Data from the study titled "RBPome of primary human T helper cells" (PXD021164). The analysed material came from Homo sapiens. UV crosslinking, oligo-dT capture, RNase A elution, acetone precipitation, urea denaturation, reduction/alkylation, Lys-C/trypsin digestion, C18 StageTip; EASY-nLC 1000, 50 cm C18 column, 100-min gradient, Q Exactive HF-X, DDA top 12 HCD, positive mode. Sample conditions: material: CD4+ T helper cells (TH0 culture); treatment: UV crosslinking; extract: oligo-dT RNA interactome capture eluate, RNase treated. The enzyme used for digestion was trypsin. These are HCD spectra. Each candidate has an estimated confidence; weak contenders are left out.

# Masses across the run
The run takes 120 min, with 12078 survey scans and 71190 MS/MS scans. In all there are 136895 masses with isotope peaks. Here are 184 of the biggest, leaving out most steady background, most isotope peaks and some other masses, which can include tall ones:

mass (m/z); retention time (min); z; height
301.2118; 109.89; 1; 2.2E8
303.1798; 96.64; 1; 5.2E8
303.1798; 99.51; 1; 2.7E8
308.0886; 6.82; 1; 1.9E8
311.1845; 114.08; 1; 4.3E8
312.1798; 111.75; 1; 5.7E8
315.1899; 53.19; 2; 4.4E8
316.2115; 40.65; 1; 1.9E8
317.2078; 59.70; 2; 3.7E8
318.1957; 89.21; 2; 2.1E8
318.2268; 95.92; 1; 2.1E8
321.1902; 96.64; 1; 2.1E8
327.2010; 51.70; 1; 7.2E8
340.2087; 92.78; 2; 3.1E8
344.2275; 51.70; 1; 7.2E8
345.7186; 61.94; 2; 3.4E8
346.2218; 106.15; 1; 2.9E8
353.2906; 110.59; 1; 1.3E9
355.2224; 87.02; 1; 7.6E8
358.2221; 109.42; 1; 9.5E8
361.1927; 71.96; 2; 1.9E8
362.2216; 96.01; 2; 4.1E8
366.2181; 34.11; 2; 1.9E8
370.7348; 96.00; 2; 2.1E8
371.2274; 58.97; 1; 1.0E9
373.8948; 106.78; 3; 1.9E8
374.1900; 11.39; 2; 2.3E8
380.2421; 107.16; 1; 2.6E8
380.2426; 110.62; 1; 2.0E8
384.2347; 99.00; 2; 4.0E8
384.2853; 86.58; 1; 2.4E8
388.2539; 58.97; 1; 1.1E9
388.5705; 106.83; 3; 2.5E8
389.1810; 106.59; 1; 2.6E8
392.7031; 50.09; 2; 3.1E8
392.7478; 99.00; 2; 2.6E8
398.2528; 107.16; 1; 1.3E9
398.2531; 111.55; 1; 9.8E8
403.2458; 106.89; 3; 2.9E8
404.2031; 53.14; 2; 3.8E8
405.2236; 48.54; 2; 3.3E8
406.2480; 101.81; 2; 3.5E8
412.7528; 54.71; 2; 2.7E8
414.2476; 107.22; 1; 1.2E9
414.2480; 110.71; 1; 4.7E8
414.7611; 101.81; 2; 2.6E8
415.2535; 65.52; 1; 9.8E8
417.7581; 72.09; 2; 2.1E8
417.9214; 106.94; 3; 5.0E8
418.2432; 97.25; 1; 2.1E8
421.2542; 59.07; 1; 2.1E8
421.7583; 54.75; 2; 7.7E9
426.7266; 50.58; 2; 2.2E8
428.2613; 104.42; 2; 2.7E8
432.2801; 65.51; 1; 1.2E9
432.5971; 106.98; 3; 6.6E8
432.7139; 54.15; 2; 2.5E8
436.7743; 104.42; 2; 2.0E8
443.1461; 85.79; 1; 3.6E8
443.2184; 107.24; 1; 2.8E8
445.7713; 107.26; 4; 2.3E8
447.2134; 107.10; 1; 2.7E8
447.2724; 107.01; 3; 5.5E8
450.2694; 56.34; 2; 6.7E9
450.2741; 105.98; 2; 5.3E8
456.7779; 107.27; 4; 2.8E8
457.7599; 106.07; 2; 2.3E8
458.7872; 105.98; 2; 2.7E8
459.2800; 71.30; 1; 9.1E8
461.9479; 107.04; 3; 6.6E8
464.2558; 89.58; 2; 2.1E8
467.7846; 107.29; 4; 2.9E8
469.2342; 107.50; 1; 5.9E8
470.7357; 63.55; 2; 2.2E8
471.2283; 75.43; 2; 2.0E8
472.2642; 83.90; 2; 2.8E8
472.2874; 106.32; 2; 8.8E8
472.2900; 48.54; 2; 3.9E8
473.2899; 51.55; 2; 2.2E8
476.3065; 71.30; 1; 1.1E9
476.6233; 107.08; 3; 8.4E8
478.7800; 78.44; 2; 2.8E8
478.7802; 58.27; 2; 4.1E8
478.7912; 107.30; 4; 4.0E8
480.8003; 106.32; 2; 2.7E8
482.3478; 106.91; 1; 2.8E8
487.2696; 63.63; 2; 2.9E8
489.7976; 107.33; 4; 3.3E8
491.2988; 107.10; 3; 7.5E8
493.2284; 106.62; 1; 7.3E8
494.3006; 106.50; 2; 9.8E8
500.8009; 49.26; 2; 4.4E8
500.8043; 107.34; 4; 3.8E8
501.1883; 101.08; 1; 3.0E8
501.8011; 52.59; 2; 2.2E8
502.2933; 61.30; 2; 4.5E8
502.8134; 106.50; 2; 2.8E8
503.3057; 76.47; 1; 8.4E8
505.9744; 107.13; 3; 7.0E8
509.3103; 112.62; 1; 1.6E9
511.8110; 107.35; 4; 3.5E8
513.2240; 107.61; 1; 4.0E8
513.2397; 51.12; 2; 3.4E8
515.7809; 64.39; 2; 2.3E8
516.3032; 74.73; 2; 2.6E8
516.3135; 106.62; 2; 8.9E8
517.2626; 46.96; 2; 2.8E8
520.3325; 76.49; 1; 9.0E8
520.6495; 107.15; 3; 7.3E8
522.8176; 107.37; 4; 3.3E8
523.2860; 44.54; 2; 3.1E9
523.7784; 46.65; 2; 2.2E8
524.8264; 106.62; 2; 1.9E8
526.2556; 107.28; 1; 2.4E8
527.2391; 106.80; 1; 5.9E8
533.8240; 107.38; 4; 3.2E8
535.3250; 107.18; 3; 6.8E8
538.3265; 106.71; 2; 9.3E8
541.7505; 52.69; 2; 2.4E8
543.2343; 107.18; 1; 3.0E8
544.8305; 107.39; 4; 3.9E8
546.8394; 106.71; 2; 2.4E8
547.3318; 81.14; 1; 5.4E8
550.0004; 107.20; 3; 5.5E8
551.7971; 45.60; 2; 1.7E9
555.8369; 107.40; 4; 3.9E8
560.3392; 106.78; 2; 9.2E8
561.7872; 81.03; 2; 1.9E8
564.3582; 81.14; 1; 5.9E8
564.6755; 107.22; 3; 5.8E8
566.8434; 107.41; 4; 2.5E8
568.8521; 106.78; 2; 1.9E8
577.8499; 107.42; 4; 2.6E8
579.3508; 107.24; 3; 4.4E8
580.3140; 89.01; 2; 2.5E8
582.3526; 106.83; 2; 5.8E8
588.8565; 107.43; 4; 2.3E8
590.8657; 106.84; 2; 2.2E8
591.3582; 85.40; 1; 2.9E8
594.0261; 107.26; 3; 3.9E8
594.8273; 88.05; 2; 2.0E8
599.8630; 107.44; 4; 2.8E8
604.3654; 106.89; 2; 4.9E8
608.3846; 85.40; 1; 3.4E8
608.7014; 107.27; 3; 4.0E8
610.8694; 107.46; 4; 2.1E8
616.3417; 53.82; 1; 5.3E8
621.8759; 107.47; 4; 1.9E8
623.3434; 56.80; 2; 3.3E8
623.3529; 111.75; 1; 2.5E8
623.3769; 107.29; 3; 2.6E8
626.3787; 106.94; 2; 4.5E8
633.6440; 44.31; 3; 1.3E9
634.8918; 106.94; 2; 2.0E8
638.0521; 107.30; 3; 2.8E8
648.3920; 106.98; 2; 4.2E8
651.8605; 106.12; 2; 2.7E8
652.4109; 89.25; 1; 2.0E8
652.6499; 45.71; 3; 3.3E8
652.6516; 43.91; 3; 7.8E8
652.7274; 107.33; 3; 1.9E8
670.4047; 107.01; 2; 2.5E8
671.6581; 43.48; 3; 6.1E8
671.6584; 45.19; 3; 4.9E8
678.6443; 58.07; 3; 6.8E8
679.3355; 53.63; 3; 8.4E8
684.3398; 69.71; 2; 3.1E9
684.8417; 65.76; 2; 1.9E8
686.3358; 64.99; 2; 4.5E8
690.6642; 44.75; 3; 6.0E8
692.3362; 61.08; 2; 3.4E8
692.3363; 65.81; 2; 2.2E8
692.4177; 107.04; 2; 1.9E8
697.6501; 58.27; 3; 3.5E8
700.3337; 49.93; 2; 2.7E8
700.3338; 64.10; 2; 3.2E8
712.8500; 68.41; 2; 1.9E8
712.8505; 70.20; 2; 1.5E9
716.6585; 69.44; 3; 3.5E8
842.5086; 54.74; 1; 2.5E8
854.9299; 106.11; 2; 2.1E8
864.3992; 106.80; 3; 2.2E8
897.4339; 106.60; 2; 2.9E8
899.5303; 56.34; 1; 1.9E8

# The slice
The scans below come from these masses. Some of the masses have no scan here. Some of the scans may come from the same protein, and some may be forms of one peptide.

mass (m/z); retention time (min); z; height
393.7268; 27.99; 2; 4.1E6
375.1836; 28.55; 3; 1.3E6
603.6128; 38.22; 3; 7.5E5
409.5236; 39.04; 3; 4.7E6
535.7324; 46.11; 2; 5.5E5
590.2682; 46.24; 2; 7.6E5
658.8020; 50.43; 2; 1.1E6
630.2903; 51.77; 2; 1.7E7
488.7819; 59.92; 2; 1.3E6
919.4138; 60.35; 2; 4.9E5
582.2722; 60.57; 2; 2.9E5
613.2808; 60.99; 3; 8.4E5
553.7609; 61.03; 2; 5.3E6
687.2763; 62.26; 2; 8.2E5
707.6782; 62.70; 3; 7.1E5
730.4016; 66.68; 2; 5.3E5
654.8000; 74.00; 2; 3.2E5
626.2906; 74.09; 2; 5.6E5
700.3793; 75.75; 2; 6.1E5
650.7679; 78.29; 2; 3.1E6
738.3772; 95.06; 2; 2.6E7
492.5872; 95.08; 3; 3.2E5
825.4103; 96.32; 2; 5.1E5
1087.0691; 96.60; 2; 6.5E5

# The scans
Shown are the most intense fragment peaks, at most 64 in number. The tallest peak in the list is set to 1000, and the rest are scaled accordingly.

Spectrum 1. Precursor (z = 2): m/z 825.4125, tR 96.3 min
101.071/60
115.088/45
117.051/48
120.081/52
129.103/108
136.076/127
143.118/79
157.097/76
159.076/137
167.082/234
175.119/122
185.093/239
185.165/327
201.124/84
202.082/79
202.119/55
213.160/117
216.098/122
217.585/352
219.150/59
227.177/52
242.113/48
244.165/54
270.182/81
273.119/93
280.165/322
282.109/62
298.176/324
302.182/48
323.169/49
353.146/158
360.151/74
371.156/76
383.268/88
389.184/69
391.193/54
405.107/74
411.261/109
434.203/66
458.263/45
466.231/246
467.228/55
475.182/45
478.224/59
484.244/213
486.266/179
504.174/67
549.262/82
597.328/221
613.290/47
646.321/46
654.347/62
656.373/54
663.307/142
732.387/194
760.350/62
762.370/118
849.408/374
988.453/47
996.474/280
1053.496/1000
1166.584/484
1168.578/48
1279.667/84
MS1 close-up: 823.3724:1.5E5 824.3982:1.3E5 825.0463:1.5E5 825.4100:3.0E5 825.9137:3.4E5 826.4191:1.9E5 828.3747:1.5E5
Peak assignments: 120.081 F immonium, 157.097 int PS-CO, 159.076 a(2), 167.082 int PS-H2O, 175.119 y(1), 185.093 int PS, 201.124 int SL, 227.177 int LL, 273.119 int NAS, 280.165 int PSL-H2O, 298.176 int PSL, 353.146 b(4)-H2O, 360.151 int NASS, 371.156 b(4), 391.193 y(3), 411.261 int PSLL, 466.231 b(5)-H2O, 478.224 y(4), 484.244 b(5), 549.262 y(5), 597.328 b(6), 654.347 b(7), 663.307 y(6), 732.387 y(14)++, 762.370 y(7), 849.408 y(8), 996.474 y(9), 1053.496 y(10), 1166.584 y(11), 1279.667 y(12)
ID: ADPSLLGFSVNASSER
Match confidence: secure, 99%

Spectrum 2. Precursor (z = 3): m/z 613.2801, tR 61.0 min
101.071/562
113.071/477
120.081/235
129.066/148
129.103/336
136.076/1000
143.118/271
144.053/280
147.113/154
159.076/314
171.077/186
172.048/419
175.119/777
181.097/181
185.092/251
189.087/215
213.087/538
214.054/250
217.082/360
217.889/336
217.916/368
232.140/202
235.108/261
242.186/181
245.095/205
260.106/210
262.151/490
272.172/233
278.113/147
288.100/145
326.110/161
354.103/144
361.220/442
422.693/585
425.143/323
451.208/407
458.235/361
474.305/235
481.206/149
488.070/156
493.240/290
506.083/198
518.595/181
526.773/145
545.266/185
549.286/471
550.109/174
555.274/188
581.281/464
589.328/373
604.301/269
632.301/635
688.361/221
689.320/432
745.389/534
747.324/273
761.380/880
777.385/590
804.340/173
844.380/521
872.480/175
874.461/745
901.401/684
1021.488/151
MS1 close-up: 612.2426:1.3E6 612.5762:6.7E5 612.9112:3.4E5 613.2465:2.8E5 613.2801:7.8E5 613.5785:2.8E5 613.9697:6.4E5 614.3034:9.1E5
Peak assignments: 136.076 Y immonium, 159.076 b(1), 175.119 y(1), 422.693 y(8)++, 458.235 y(4), 545.266 y(5), 632.301 y(6), 747.324 y(7), 844.380 y(8)
ID: (cam)-TDYNASVSVPDSSGPER
Match confidence: outside chance, 20%
Alternative assignments: TDYNASVSVPD(cam)SSGPER [outside chance, 5%]; other [favoured, 75%]

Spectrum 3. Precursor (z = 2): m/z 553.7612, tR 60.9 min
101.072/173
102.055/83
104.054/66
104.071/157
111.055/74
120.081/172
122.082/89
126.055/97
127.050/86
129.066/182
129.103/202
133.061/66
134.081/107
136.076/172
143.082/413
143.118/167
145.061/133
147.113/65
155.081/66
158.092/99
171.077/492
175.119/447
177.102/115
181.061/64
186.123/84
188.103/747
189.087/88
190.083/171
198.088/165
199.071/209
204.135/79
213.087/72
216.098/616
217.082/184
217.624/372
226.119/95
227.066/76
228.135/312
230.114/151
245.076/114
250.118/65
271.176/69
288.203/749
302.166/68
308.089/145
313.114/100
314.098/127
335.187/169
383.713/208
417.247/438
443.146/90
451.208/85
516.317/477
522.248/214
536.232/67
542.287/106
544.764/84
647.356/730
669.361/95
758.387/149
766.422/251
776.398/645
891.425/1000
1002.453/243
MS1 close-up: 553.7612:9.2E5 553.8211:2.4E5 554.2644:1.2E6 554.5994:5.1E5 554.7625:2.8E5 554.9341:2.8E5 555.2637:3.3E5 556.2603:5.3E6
Peak assignments: 102.055 E immonium, 104.054 M immonium, 158.092 y(1)-NH3, 175.119 y(1), 188.103 a(2), 189.087 int TD-CO, 198.088 b(2)-H2O, 199.071 b(2)-NH3, 216.098 b(2), 217.082 int TD, 227.066 int DE-H2O, 245.076 int DE, 271.176 y(2)-NH3, 288.203 y(2), 313.114 b(3)-H2O, 314.098 b(3)-NH3, 417.247 y(3), 443.146 b(4)-NH3, 516.317 y(4), 647.356 y(5), 758.387 y(6)-H2O, 776.398 y(6), 891.425 y(7)
ID: NTDEMVELR
Match confidence: secure, 99%

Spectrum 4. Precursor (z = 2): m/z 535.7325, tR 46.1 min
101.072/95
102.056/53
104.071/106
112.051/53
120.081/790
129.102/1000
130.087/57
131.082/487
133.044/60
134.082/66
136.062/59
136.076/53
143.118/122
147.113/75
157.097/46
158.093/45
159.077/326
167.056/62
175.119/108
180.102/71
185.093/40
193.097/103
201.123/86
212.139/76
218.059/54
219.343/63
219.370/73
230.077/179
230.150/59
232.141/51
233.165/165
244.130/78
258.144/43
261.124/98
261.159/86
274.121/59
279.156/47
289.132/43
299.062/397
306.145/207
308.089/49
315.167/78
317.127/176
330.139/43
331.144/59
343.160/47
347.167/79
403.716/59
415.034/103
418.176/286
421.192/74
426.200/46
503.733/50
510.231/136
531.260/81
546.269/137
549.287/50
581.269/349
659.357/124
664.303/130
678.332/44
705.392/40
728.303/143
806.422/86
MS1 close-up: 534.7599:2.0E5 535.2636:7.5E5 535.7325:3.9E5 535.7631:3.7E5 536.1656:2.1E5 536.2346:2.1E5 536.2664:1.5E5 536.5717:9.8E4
Peak assignments: 136.076 Y immonium, 158.093 y(1)-NH3, 175.119 y(1), 230.077 b(3), 315.167 a(4), 330.139 y(2)-NH3, 343.160 b(4), 347.167 y(2), 426.200 b(5)-CH4SO, 503.733 prec-CH4SO++, 510.231 y(3), 581.269 y(4), 664.303 y(5)-CH4SO, 728.303 y(5)
ID: GGDLM(ox)AYD(cam)R
Match confidence: favoured, 75%
Alternative assignments: other [outside chance, 25%]

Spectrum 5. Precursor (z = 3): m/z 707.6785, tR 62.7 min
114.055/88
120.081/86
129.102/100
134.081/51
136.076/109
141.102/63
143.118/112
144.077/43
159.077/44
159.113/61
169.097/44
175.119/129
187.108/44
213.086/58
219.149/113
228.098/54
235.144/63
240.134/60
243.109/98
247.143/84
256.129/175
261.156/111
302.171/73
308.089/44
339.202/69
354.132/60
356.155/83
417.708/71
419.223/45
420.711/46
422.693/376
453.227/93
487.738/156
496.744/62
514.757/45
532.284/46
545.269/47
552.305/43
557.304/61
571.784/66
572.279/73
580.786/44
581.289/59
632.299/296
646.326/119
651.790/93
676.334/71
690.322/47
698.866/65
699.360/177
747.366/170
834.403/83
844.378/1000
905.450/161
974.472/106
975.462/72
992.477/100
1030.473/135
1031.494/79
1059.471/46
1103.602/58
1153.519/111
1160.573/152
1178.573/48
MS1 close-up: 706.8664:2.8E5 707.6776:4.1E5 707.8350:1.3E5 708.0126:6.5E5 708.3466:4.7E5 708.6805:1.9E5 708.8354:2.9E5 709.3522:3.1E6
Peak assignments: 136.076 Y immonium, 159.077 int AS, 159.113 int SV-CO, 169.097 int SV-H2O, 175.119 y(1), 187.108 int SV, 213.086 int PD, 417.708 b(7)++, 422.693 y(8)++, 453.227 b(8)++, 487.738 b(9)-H2O++, 496.744 b(9)++, 545.269 y(5), 557.304 b(5), 580.786 b(11)-H2O++, 581.289 b(11)-H2O++ M+1, 632.299 y(6), 834.403 b(7), 844.378 y(8), 905.450 b(8), 974.472 b(9)-H2O, 975.462 b(9)-NH3, 992.477 b(9), 1030.473 y(10), 1160.573 b(11)-H2O, 1178.573 b(11)
ID: ALRTDYNASVSVPDSSGPER
Match confidence: secure, 99%

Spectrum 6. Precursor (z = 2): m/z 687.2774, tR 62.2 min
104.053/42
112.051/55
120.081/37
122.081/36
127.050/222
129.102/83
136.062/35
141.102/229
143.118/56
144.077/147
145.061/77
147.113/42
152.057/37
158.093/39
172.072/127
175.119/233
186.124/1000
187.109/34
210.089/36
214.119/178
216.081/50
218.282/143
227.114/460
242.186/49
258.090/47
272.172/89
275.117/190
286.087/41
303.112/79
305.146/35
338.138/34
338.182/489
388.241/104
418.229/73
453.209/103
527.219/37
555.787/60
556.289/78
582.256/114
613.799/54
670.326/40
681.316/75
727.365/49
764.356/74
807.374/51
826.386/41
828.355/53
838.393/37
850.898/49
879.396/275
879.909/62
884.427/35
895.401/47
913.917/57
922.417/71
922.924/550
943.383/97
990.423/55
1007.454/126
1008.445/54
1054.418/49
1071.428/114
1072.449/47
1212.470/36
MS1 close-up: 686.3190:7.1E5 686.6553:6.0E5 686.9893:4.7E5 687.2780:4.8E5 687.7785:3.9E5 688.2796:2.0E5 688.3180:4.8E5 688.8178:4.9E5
Peak assignments: 104.053 M immonium, 144.077 a(1), 158.093 y(1)-NH3, 172.072 b(1), 175.119 y(1), 275.117 a(2), 286.087 b(2)-NH3, 303.112 b(2), 338.182 y(2), 453.209 y(3), 527.219 y(8)-H2O++, 582.256 y(4), 681.316 y(5), 764.356 y(6)-CH4SO, 828.355 y(6), 943.383 y(7), 1054.418 y(8)-NH3
ID: (cam)-NMQDM(ox)VEDYR
Match confidence: probable, 85%
Alternative assignments: other [outside chance, 15%]

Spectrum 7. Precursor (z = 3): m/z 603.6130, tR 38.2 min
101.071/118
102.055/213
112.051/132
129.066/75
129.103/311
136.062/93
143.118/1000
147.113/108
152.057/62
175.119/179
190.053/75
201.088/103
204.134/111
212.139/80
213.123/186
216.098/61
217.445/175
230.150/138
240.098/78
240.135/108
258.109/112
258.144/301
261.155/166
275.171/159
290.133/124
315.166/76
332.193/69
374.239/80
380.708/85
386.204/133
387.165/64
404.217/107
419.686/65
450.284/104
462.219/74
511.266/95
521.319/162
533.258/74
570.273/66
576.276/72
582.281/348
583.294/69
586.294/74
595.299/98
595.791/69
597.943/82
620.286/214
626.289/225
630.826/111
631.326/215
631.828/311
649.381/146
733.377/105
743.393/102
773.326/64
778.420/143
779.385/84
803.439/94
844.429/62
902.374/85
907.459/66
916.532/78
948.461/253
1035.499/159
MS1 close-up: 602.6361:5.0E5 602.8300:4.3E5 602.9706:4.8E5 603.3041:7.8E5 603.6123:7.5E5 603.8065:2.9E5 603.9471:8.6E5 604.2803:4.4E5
Peak assignments: 101.071 Q immonium, 102.055 E immonium, 175.119 y(1), 380.708 y(6)-H2O++, 387.165 b(6)++, 450.284 y(3), 511.266 b(4), 521.319 y(4), 582.281 prec-CH4SO+++, 597.943 prec-NH3+++, 626.289 b(5), 649.381 y(5), 773.326 b(6), 778.420 y(6), 902.374 b(7), 907.459 y(7)
ID: (cam)-RPAEDM(ox)EEEQAFKR
Match confidence: uncertain, 50%
Alternative assignments: RPAE(cam)DM(ox)EEEQAFKR [outside chance, 20%]; other [outside chance, 30%]

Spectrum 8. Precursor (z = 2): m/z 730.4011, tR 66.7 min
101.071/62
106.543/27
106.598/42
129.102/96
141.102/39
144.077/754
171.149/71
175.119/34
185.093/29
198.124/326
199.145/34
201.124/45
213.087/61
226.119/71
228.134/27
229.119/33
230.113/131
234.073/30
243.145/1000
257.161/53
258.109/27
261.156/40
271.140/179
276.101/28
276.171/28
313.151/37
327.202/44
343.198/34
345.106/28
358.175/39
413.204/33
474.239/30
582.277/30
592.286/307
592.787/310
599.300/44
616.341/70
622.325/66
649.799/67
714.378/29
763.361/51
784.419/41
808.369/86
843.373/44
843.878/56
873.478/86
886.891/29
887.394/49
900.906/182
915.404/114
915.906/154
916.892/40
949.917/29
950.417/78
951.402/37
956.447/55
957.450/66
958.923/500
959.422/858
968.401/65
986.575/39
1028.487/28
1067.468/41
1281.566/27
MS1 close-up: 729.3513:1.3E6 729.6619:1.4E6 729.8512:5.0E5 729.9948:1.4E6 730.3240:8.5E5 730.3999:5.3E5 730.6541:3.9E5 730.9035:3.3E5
Peak assignments: 101.071 Q immonium, 129.102 y(1)-H2O, 171.149 a(2), 199.145 b(2), 243.145 y(2)-H2O, 261.156 y(2), 327.202 b(3), 474.239 b(4), 616.341 y(6), 622.325 y(12)-H2O++, 873.478 y(9)
ID: VVQM(ox)LGSLGGQINK
Match confidence: probable, 90%

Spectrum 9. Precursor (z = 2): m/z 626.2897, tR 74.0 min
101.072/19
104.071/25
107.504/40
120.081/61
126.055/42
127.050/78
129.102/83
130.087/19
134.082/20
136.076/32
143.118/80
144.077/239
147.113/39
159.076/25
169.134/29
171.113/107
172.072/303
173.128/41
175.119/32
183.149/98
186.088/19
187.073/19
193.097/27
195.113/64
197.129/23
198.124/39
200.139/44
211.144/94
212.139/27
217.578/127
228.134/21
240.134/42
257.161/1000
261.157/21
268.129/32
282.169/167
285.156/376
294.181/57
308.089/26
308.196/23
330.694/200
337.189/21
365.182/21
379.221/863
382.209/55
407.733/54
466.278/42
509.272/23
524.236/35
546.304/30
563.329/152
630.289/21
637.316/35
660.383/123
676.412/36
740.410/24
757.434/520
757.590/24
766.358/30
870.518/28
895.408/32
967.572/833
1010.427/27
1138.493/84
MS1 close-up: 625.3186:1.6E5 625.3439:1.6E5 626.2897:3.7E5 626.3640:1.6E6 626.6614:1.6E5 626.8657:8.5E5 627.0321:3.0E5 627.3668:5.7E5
Peak assignments: 120.081 F immonium, 129.102 y(1)-H2O, 130.087 y(1)-NH3, 143.118 a(2), 147.113 y(1), 171.113 b(2), 294.181 y(2), 524.236 y(4), 637.316 y(5), 766.358 y(6), 895.408 y(7), 1010.427 y(8), 1138.493 y(10)
ID: IGADEEIDDFK
Match confidence: probable, 90%

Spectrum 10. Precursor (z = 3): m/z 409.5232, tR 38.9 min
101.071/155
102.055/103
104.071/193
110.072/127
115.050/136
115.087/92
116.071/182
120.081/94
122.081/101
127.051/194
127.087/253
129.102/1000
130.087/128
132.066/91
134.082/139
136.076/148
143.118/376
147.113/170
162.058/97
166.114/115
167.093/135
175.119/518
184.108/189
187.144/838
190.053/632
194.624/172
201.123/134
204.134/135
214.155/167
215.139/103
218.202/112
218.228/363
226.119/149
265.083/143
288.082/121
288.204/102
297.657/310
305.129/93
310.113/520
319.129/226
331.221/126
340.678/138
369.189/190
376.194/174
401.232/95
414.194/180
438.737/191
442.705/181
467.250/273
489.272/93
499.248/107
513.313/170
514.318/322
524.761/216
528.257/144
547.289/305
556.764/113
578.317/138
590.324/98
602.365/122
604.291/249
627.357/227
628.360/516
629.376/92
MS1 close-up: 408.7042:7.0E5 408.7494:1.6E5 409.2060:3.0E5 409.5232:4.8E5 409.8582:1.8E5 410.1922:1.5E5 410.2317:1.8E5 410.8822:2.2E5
Peak assignments: 115.050 b(2), 136.076 Y immonium, 166.114 y(2)++, 175.119 y(1), 331.221 y(2), 369.189 y(5)++, 442.705 y(6)++, 467.250 y(7)-CH4SO++, 499.248 y(7)++, 524.761 y(8)-CH4SO++, 556.764 y(8)++
ID: GGDLM(ox)AYD(cam)RR
Match confidence: outside chance, 35%
Alternative assignments: other [favoured, 65%]

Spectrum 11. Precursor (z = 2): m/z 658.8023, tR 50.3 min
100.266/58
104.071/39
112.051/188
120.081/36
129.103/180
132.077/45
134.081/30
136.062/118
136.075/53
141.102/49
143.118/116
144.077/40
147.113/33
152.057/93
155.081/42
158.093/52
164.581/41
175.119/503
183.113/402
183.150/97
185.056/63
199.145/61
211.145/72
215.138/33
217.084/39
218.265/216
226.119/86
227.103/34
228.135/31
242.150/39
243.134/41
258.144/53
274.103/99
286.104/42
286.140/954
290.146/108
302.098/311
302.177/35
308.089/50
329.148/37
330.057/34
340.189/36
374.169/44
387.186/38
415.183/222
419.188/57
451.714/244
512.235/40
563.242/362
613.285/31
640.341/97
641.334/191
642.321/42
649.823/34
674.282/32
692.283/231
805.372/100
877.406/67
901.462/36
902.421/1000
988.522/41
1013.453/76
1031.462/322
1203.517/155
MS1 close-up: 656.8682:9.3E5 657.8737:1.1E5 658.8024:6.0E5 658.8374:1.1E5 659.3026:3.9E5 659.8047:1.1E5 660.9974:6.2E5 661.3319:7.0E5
Peak assignments: 158.093 y(1)-NH3, 175.119 y(1), 183.150 int PL-CO, 211.145 int PL, 215.138 int LE-CO, 217.084 int SE, 227.103 int EP, 243.134 int LE, 258.144 a(2), 274.103 int EGS, 286.140 b(2), 290.146 y(2), 302.098 int D(cam)E, 340.189 int EPL, 387.186 a(3), 415.183 b(3), 419.188 y(3), 451.714 y(8)++, 512.235 b(4), 563.242 y(5), 613.285 int PLEGSE, 692.283 y(6), 805.372 y(7), 902.421 y(8), 1013.453 y(9)-H2O, 1031.462 y(9), 1203.517 y(10)
ID: ID(cam)EPLEGSEDR
Match confidence: probable, 85%
Alternative assignments: (cam)-IDEPLEGSEDR [outside chance, 5%]

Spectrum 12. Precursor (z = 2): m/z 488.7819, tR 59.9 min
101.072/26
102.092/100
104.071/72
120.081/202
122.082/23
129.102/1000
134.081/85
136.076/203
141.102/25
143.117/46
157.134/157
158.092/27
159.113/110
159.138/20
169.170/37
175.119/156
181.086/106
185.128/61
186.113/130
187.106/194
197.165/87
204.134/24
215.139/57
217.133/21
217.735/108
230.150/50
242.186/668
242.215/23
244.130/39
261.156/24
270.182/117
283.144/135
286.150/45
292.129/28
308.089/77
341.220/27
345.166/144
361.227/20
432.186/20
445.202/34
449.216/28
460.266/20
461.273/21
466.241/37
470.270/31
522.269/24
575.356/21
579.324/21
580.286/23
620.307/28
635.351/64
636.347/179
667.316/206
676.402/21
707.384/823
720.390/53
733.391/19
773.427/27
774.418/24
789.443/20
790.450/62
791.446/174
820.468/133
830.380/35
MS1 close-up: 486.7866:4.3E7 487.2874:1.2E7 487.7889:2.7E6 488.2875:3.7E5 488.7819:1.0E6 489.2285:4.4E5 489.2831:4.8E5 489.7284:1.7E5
Peak assignments: 101.072 Q immonium, 129.102 a(1), 136.076 Y immonium, 157.134 int IA-CO, 158.092 y(1)-NH3, 175.119 y(1), 185.128 int IA, 242.186 a(2), 270.182 b(2), 286.150 y(2)-NH3, 292.129 int YQ, 341.220 b(3), 449.216 y(3)-NH3, 466.241 y(3), 579.324 y(4), 636.347 y(5), 707.384 y(6), 820.468 y(7)
ID: (cam)-VIAGLYQR
Match confidence: probable, 85%
Alternative assignments: other [outside chance, 15%]

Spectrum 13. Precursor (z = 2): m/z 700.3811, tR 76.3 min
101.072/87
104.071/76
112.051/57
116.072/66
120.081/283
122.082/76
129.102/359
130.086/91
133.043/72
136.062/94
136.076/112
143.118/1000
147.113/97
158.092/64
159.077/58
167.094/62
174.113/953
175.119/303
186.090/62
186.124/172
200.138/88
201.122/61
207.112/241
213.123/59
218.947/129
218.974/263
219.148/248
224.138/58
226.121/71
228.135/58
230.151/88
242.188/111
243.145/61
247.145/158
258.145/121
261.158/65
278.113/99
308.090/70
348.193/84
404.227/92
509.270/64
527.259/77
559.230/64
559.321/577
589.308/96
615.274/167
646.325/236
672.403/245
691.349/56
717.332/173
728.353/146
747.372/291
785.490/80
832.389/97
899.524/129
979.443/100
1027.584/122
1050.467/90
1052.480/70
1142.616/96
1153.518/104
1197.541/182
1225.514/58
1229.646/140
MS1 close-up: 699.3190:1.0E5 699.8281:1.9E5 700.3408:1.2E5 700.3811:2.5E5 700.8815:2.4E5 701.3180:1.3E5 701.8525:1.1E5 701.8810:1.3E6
Peak assignments: 101.072 Q immonium, 143.118 a(1), 158.092 y(1)-NH3, 175.119 y(1), 230.151 a(2), 258.145 b(2), 559.321 y(5), 615.274 b(5), 672.403 y(6), 728.353 b(6), 785.490 y(7), 899.524 y(8), 1027.584 y(9), 1142.616 y(10), 1229.646 y(11)
ID: (cam)-ISDQNIIPSVTR
Match confidence: probable, 85%
Alternative assignments: other [outside chance, 15%]

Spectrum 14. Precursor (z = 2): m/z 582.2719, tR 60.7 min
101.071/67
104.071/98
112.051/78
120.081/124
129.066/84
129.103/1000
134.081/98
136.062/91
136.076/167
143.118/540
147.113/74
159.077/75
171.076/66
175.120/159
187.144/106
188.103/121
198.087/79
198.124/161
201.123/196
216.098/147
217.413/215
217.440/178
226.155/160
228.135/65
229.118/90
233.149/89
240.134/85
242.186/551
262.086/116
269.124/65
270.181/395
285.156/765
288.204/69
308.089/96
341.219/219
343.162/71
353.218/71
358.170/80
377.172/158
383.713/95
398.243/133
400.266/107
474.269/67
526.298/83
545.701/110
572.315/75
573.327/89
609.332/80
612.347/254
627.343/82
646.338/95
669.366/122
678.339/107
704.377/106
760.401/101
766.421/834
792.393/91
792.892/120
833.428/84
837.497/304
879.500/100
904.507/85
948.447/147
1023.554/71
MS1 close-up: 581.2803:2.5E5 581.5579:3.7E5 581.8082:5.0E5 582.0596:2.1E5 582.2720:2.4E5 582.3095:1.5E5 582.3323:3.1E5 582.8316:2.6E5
Peak assignments: 175.120 y(1), 188.103 a(2), 198.087 b(2)-H2O, 216.098 b(2), 288.204 y(2), 474.269 y(3), 704.377 y(5), 833.428 y(6), 948.447 y(7)
ID: NTDEMVE(cam)LR
Match confidence: uncertain, 40%
Alternative assignments: other [uncertain, 60%]

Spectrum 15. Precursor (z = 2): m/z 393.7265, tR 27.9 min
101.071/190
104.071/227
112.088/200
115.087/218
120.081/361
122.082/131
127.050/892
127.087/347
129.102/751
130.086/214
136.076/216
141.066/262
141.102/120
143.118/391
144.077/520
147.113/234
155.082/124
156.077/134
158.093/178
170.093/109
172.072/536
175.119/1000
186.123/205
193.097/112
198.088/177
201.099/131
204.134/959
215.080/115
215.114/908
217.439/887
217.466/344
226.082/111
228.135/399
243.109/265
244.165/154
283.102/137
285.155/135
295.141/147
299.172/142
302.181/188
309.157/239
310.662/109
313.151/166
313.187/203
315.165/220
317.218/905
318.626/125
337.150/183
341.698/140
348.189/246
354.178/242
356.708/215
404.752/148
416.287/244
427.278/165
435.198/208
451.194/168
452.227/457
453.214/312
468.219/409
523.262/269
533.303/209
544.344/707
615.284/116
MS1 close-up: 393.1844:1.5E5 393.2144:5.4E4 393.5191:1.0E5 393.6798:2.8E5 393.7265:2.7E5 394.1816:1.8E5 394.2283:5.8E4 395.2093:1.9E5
Peak assignments: 129.102 y(1)-H2O, 130.086 y(1)-NH3, 144.077 a(1), 147.113 y(1), 172.072 b(1), 186.123 y(2)-H2O, 204.134 y(2), 215.114 a(2), 226.082 b(2)-NH3, 228.135 int GAV, 243.109 b(2), 244.165 y(5)++, 283.102 b(3)-NH3, 299.172 int AGAV, 317.218 y(3), 416.287 y(4), 452.227 b(5)-H2O, 544.344 y(6)
ID: (cam)-NAGAVIGK
Match confidence: favoured, 80%
Alternative assignments: other [outside chance, 20%]

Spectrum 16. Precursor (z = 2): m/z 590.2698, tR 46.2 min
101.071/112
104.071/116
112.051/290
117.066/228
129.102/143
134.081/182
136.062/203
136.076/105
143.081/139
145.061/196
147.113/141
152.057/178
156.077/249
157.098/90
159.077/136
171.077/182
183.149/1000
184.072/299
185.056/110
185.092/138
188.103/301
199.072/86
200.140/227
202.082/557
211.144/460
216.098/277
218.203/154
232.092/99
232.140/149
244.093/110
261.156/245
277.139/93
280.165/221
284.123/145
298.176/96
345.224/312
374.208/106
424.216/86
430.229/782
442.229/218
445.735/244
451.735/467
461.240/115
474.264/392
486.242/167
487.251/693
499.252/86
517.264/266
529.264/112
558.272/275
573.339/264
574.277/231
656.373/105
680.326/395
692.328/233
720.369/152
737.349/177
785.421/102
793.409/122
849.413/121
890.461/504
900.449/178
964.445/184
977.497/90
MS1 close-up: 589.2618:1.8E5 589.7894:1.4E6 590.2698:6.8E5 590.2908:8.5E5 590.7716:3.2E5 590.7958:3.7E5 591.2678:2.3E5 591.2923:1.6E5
Peak assignments: nothing assigned
ID: unassigned

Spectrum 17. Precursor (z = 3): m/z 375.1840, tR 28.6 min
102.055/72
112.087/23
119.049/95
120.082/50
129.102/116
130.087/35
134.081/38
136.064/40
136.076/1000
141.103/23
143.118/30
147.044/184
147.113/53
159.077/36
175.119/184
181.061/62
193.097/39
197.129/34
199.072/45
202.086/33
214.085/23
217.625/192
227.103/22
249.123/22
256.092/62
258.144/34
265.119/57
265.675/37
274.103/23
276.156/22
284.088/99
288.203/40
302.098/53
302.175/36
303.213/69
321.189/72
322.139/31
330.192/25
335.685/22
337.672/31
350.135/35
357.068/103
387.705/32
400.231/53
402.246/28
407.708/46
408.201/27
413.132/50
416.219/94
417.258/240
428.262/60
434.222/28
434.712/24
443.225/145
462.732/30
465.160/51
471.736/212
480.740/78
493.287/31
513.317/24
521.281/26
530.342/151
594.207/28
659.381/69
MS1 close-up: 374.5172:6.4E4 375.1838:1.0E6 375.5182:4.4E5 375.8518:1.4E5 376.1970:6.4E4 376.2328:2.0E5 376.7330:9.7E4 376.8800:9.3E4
Peak assignments: 102.055 E immonium, 112.087 R-NH3 immonium, 136.076 Y immonium, 175.119 y(1), 265.675 y(4)++, 274.103 int E(cam)D-CO, 284.088 int E(cam)D-H2O, 302.098 int E(cam)D, 303.213 y(2), 321.189 y(5)-H2O++, 322.139 a(2), 330.192 y(5)++, 350.135 b(2), 387.705 y(6)++, 400.231 y(3)-NH3, 417.258 y(3), 465.160 b(3), 471.736 y(7)-H2O++, 480.740 y(7)++, 513.317 y(4)-NH3, 530.342 y(4), 594.207 b(4), 659.381 y(5)
ID: YE(cam)DEINKR
Match confidence: outside chance, 35%
Alternative assignments: (cam)-YEDEINKR [outside chance, 25%]; YED(cam)EINKR [outside chance, 10%]; other [outside chance, 30%]

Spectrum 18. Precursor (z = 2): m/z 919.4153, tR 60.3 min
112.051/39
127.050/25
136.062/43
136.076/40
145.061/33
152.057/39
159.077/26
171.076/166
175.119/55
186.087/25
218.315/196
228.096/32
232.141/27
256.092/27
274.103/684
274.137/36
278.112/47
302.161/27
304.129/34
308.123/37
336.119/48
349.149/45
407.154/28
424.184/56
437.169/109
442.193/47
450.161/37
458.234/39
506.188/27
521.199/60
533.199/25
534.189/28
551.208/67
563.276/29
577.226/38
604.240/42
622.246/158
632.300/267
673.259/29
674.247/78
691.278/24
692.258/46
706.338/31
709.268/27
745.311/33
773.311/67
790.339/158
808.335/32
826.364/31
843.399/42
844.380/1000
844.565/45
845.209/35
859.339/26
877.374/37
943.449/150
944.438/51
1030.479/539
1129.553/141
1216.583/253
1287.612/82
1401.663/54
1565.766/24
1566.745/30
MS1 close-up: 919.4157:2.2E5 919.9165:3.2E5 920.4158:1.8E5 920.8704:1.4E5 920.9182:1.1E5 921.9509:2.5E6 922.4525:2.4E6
Relative to scan 5, this peptide measures about 283.20 Da lighter. The peaks in common include scan 5's y(1), y(6), y(8) and y(10). Moved by the same mass: scan 5's b(5) to 274.103 (b(2) here), b(7) to 551.208 (b(4) here), b(8) to 622.246 (b(5) here), b(9) to 709.268 (b(6) here).
Peak assignments: 127.050 int SG-H2O, 136.076 Y immonium, 145.061 int SG, 159.077 b(1), 175.119 y(1), 186.087 int NA, 256.092 b(2)-H2O, 274.103 b(2), 278.112 int YN, 349.149 int YNA, 437.169 b(3), 458.234 y(4), 533.199 b(4)-H2O, 534.189 b(4)-NH3, 551.208 b(4), 604.240 b(5)-H2O, 622.246 b(5), 632.300 y(6), 691.278 b(6)-H2O, 692.258 b(6)-NH3, 709.268 b(6), 790.339 b(7)-H2O, 808.335 b(7), 826.364 y(8)-H2O, 844.380 y(8), 877.374 b(8)-H2O, 943.449 y(9), 1030.479 y(10), 1129.553 y(11), 1216.583 y(12), 1287.612 y(13), 1401.663 y(14)
ID: (cam)-TDYNASVSVPDSSGPER
Match confidence: favoured, 70%
Alternative assignments: TD(cam)YNASVSVPDSSGPER [outside chance, 15%]; other [outside chance, 15%]

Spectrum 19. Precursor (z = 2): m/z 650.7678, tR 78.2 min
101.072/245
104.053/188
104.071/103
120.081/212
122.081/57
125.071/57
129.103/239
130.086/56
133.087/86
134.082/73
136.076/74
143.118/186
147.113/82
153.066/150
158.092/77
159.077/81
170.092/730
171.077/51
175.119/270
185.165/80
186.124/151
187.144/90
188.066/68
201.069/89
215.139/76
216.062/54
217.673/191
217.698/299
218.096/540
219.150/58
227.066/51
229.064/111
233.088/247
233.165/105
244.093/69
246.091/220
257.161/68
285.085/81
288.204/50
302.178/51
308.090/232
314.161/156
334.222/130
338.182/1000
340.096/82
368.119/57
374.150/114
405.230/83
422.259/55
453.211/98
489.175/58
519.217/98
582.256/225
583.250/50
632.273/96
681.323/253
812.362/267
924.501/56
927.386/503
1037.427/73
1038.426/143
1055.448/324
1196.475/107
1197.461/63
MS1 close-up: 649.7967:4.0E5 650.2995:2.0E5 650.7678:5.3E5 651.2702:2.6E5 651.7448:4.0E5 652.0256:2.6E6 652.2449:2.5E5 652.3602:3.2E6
Compared with scan 6, this peptide measures about 73.02 Da lighter. Shared peaks include scan 6's y(1), y(2), y(3), y(4) and y(5).
Peak assignments: 101.072 Q immonium, 104.053 M immonium, 136.076 Y immonium, 158.092 y(1)-NH3, 175.119 y(1), 218.096 a(2), 229.064 b(2)-NH3, 244.093 int QD, 246.091 b(2), 338.182 y(2), 374.150 b(3), 453.211 y(3), 489.175 b(4), 519.217 y(8)-H2O++, 582.256 y(4), 681.323 y(5), 812.362 y(6), 927.386 y(7), 1037.427 y(8)-H2O, 1038.426 y(8)-NH3, 1055.448 y(8)
ID: NMQDMVEDYR
Match confidence: secure, 99%

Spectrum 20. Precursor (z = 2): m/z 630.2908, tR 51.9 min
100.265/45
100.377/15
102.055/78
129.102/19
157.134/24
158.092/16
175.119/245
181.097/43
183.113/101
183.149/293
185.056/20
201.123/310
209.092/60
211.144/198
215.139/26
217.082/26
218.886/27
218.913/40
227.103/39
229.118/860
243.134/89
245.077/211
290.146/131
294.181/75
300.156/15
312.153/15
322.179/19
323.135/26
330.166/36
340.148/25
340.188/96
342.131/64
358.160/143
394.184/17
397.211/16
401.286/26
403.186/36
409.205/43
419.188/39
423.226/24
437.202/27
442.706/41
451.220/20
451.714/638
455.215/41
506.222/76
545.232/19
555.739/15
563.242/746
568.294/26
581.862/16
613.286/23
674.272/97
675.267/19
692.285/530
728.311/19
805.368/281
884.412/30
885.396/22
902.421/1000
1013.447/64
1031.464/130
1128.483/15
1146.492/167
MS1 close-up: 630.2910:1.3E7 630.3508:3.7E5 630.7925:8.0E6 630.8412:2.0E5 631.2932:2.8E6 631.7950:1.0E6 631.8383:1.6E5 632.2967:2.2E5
Against scan 11, this peptide measures about 57.02 Da lighter. The peaks in common include scan 11's y(2), y(3), y(5), y(6), y(7), y(8), y(8)++ and y(9). Moved by the same mass: scan 11's b(2) to 229.118, b(3) to 358.160, b(4) to 455.215, y(10) to 1146.492.
Peak assignments: 102.055 E immonium, 158.092 y(1)-NH3, 175.119 y(1), 183.149 int PL-CO, 201.123 a(2), 209.092 int EP-H2O, 211.144 int PL, 215.139 int LE-CO, 217.082 int SE, 227.103 int EP, 229.118 b(2), 243.134 int LE, 245.077 int DE, 290.146 y(2), 300.156 int LEG, 322.179 int EPL-H2O, 330.166 a(3), 340.148 b(3)-H2O, 340.188 int EPL, 342.131 int DEP, 358.160 b(3), 394.184 y(7)-H2O++, 397.211 int PLEG, 403.186 y(7)++, 419.188 y(3), 437.202 b(4)-H2O, 442.706 y(8)-H2O++, 451.714 y(8)++, 455.215 b(4), 506.222 y(4), 545.232 y(5)-H2O, 563.242 y(5), 568.294 b(5), 613.286 int PLEGSE, 674.272 y(6)-H2O, 692.285 y(6), 805.368 y(7), 884.412 y(8)-H2O, 885.396 y(8)-NH3, 902.421 y(8), 1013.447 y(9)-H2O, 1031.464 y(9), 1128.483 y(10)-H2O, 1146.492 y(10)
ID: IDEPLEGSEDR
Match confidence: secure, 99%

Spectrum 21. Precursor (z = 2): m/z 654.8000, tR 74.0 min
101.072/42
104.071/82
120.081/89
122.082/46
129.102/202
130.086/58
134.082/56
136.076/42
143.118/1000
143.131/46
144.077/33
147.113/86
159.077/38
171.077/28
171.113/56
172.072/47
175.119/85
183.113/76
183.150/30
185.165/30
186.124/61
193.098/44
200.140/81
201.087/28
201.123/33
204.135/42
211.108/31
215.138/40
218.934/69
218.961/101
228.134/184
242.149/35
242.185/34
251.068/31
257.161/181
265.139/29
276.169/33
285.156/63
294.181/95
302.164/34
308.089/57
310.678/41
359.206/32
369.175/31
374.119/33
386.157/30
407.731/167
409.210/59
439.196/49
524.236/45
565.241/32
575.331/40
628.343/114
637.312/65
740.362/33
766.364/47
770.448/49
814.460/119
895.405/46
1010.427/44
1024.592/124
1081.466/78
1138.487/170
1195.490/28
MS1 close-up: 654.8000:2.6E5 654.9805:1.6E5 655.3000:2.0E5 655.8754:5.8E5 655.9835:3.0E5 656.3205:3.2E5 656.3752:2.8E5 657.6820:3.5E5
Against scan 9, this peptide measures about 57.02 Da heavier. Recurring here: that scan's y(1), y(2), y(4), y(5), y(6), y(7), y(8) and y(10). Shifted by that mass: that scan's b(2) to 228.134.
Peak assignments: 120.081 F immonium, 129.102 y(1)-H2O, 130.086 y(1)-NH3, 143.118 a(1), 147.113 y(1), 171.113 b(1), 200.140 a(2), 228.134 b(2), 276.169 y(2)-H2O, 294.181 y(2), 374.119 int DEE, 409.210 y(3), 439.196 y(7)-H2O++, 524.236 y(4), 637.312 y(5), 766.364 y(6), 895.405 y(7), 1010.427 y(8), 1081.466 y(9), 1138.487 y(10)
ID: (cam)-IGADEEIDDFK
Match confidence: probable, 85%
Alternative assignments: other [outside chance, 15%]

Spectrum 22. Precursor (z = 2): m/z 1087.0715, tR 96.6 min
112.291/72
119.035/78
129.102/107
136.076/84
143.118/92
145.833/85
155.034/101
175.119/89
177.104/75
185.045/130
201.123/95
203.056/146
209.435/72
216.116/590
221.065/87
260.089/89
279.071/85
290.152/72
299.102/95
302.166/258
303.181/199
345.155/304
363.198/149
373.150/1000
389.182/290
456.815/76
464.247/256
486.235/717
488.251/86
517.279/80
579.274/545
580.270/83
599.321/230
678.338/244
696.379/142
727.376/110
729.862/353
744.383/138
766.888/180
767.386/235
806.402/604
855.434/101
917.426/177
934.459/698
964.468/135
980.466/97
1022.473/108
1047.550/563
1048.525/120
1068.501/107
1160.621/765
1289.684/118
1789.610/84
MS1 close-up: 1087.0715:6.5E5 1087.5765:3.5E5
Peak assignments: 175.119 y(1), 363.198 y(3), 464.247 y(4), 579.274 y(5), 678.338 y(6), 729.862 y(12)-NH3++, 806.402 y(7), 917.426 y(8)-NH3, 934.459 y(8), 1047.550 y(9), 1160.621 y(10), 1289.684 y(11)
ID: QVLQTKWELLQQVDTSTR
Match confidence: probable, 90%

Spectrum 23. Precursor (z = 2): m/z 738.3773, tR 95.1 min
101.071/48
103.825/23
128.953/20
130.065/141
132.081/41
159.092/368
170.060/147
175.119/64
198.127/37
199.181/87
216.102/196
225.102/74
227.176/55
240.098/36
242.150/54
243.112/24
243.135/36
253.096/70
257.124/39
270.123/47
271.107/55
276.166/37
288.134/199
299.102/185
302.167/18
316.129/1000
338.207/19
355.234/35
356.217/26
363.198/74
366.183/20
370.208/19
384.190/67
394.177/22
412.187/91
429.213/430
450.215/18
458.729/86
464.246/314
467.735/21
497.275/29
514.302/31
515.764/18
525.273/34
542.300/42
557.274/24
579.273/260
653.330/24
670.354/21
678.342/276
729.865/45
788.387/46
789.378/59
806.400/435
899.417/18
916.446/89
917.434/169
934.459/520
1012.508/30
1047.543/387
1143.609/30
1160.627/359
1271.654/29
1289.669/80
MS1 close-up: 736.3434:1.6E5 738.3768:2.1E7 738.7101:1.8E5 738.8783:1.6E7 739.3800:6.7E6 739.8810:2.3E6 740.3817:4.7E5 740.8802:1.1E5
Against scan 22, this peptide measures about 697.39 Da lighter. Recurring here: scan 22's y(4), y(5), y(6), y(7), y(8), y(9), y(10) and y(11).
Peak assignments: 101.071 Q immonium, 159.092 W immonium, 175.119 y(1), 199.181 int LL-CO, 227.176 int LL, 242.150 int LQ, 243.135 int EL, 257.124 int QQ, 276.166 y(2), 288.134 a(2), 316.129 b(2), 338.207 int ELL-H2O, 355.234 int LLQ, 356.217 int ELL, 363.198 y(3), 370.208 int LQQ, 429.213 b(3), 458.729 y(8)-H2O++, 464.246 y(4), 467.735 y(8)++, 514.302 a(4), 515.764 y(9)-NH3++, 542.300 b(4), 579.273 y(5), 653.330 b(5)-NH3, 670.354 b(5), 678.342 y(6), 729.865 prec-NH3++, 788.387 y(7)-H2O, 789.378 y(7)-NH3, 806.400 y(7), 916.446 y(8)-H2O, 917.434 y(8)-NH3, 934.459 y(8), 1012.508 b(8), 1047.543 y(9), 1143.609 y(10)-NH3, 1160.627 y(10), 1271.654 y(11)-H2O, 1289.669 y(11)
ID: WELLQQVDTSTR
Match confidence: secure, 99%

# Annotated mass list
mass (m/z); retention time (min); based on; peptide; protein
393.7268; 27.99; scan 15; (cam)-NAGAVIGK (uncertain); HNRNPK, if the peptide is right
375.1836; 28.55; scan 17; YE(cam)DEINKR (only a guess); KRT1 (or a close relative), a contaminant, if the peptide is right
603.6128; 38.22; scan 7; (cam)-RPAEDM(ox)EEEQAFKR (uncertain); HNRNPK, if the peptide is right
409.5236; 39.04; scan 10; GGDLM(ox)AYD(cam)RR (only a guess); HNRNPK, if the peptide is right
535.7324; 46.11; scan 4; GGDLM(ox)AYD(cam)R (uncertain); HNRNPK, if the peptide is right
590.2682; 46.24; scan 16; unlabelled; -
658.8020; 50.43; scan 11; ID(cam)EPLEGSEDR (site uncertain); HNRNPK
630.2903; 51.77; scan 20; IDEPLEGSEDR; HNRNPK
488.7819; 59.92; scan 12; (cam)-VIAGLYQR; PRKDC
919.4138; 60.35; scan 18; (cam)-TDYNASVSVPDSSGPER (site uncertain); HNRNPK
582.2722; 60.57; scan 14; NTDEMVE(cam)LR (only a guess); HNRNPK, if the peptide is right
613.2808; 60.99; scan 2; (cam)-TDYNASVSVPDSSGPER (only a guess); HNRNPK, if the peptide is right
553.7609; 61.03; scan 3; NTDEMVELR; HNRNPK
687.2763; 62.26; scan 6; (cam)-NMQDM(ox)VEDYR; KRT1 (or a close relative), a contaminant
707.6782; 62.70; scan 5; ALRTDYNASVSVPDSSGPER; HNRNPK
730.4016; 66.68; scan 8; VVQM(ox)LGSLGGQINK; PRKDC
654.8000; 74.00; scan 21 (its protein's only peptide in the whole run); (cam)-IGADEEIDDFK; PPIL4 (rests on one peptide)
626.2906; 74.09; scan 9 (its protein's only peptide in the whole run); IGADEEIDDFK; PPIL4 (rests on one peptide)
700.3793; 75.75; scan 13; (cam)-ISDQNIIPSVTR; GIGYF2
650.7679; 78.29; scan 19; NMQDMVEDYR; KRT1 (or a close relative), a contaminant
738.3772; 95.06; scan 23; WELLQQVDTSTR; KRT1 (or a close relative), a contaminant
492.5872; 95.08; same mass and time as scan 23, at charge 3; WELLQQVDTSTR; KRT1 (or a close relative), a contaminant
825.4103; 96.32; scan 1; ADPSLLGFSVNASSER; GIGYF2
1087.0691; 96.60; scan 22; QVLQTKWELLQQVDTSTR; KRT1 (or a close relative), a contaminant

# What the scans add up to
- Scans 1 and 13: 2 peptides of GRB10-interacting GYF protein 2 (GIGYF2, Q6Y7W6). These scans cover residues 670-681 and 1272-1287 of its 1299 residues.
- Scans 3, 5, 11, 18 and 20: 4 peptides of Heterogeneous nuclear ribonucleoprotein K (HNRNPK, P61978). These scans cover residues 38-46, 67-86 and 423-433 of its 463 residues. Scans 2, 4, 7, 10, 14 and 15 may belong here too.
- Scans 6, 19, 22 and 23: 3 peptides of Keratin, type II cytoskeletal 1 (KRT1, P04264), a common contaminant. These scans cover residues 206-223 and 258-267 of its 644 residues. Scan 17 may belong here too.
- Scans 8 and 12: 2 peptides of DNA-dependent protein kinase catalytic subunit (PRKDC, P78527). These scans cover residues 855-868 and 3373-3380 of its 4128 residues.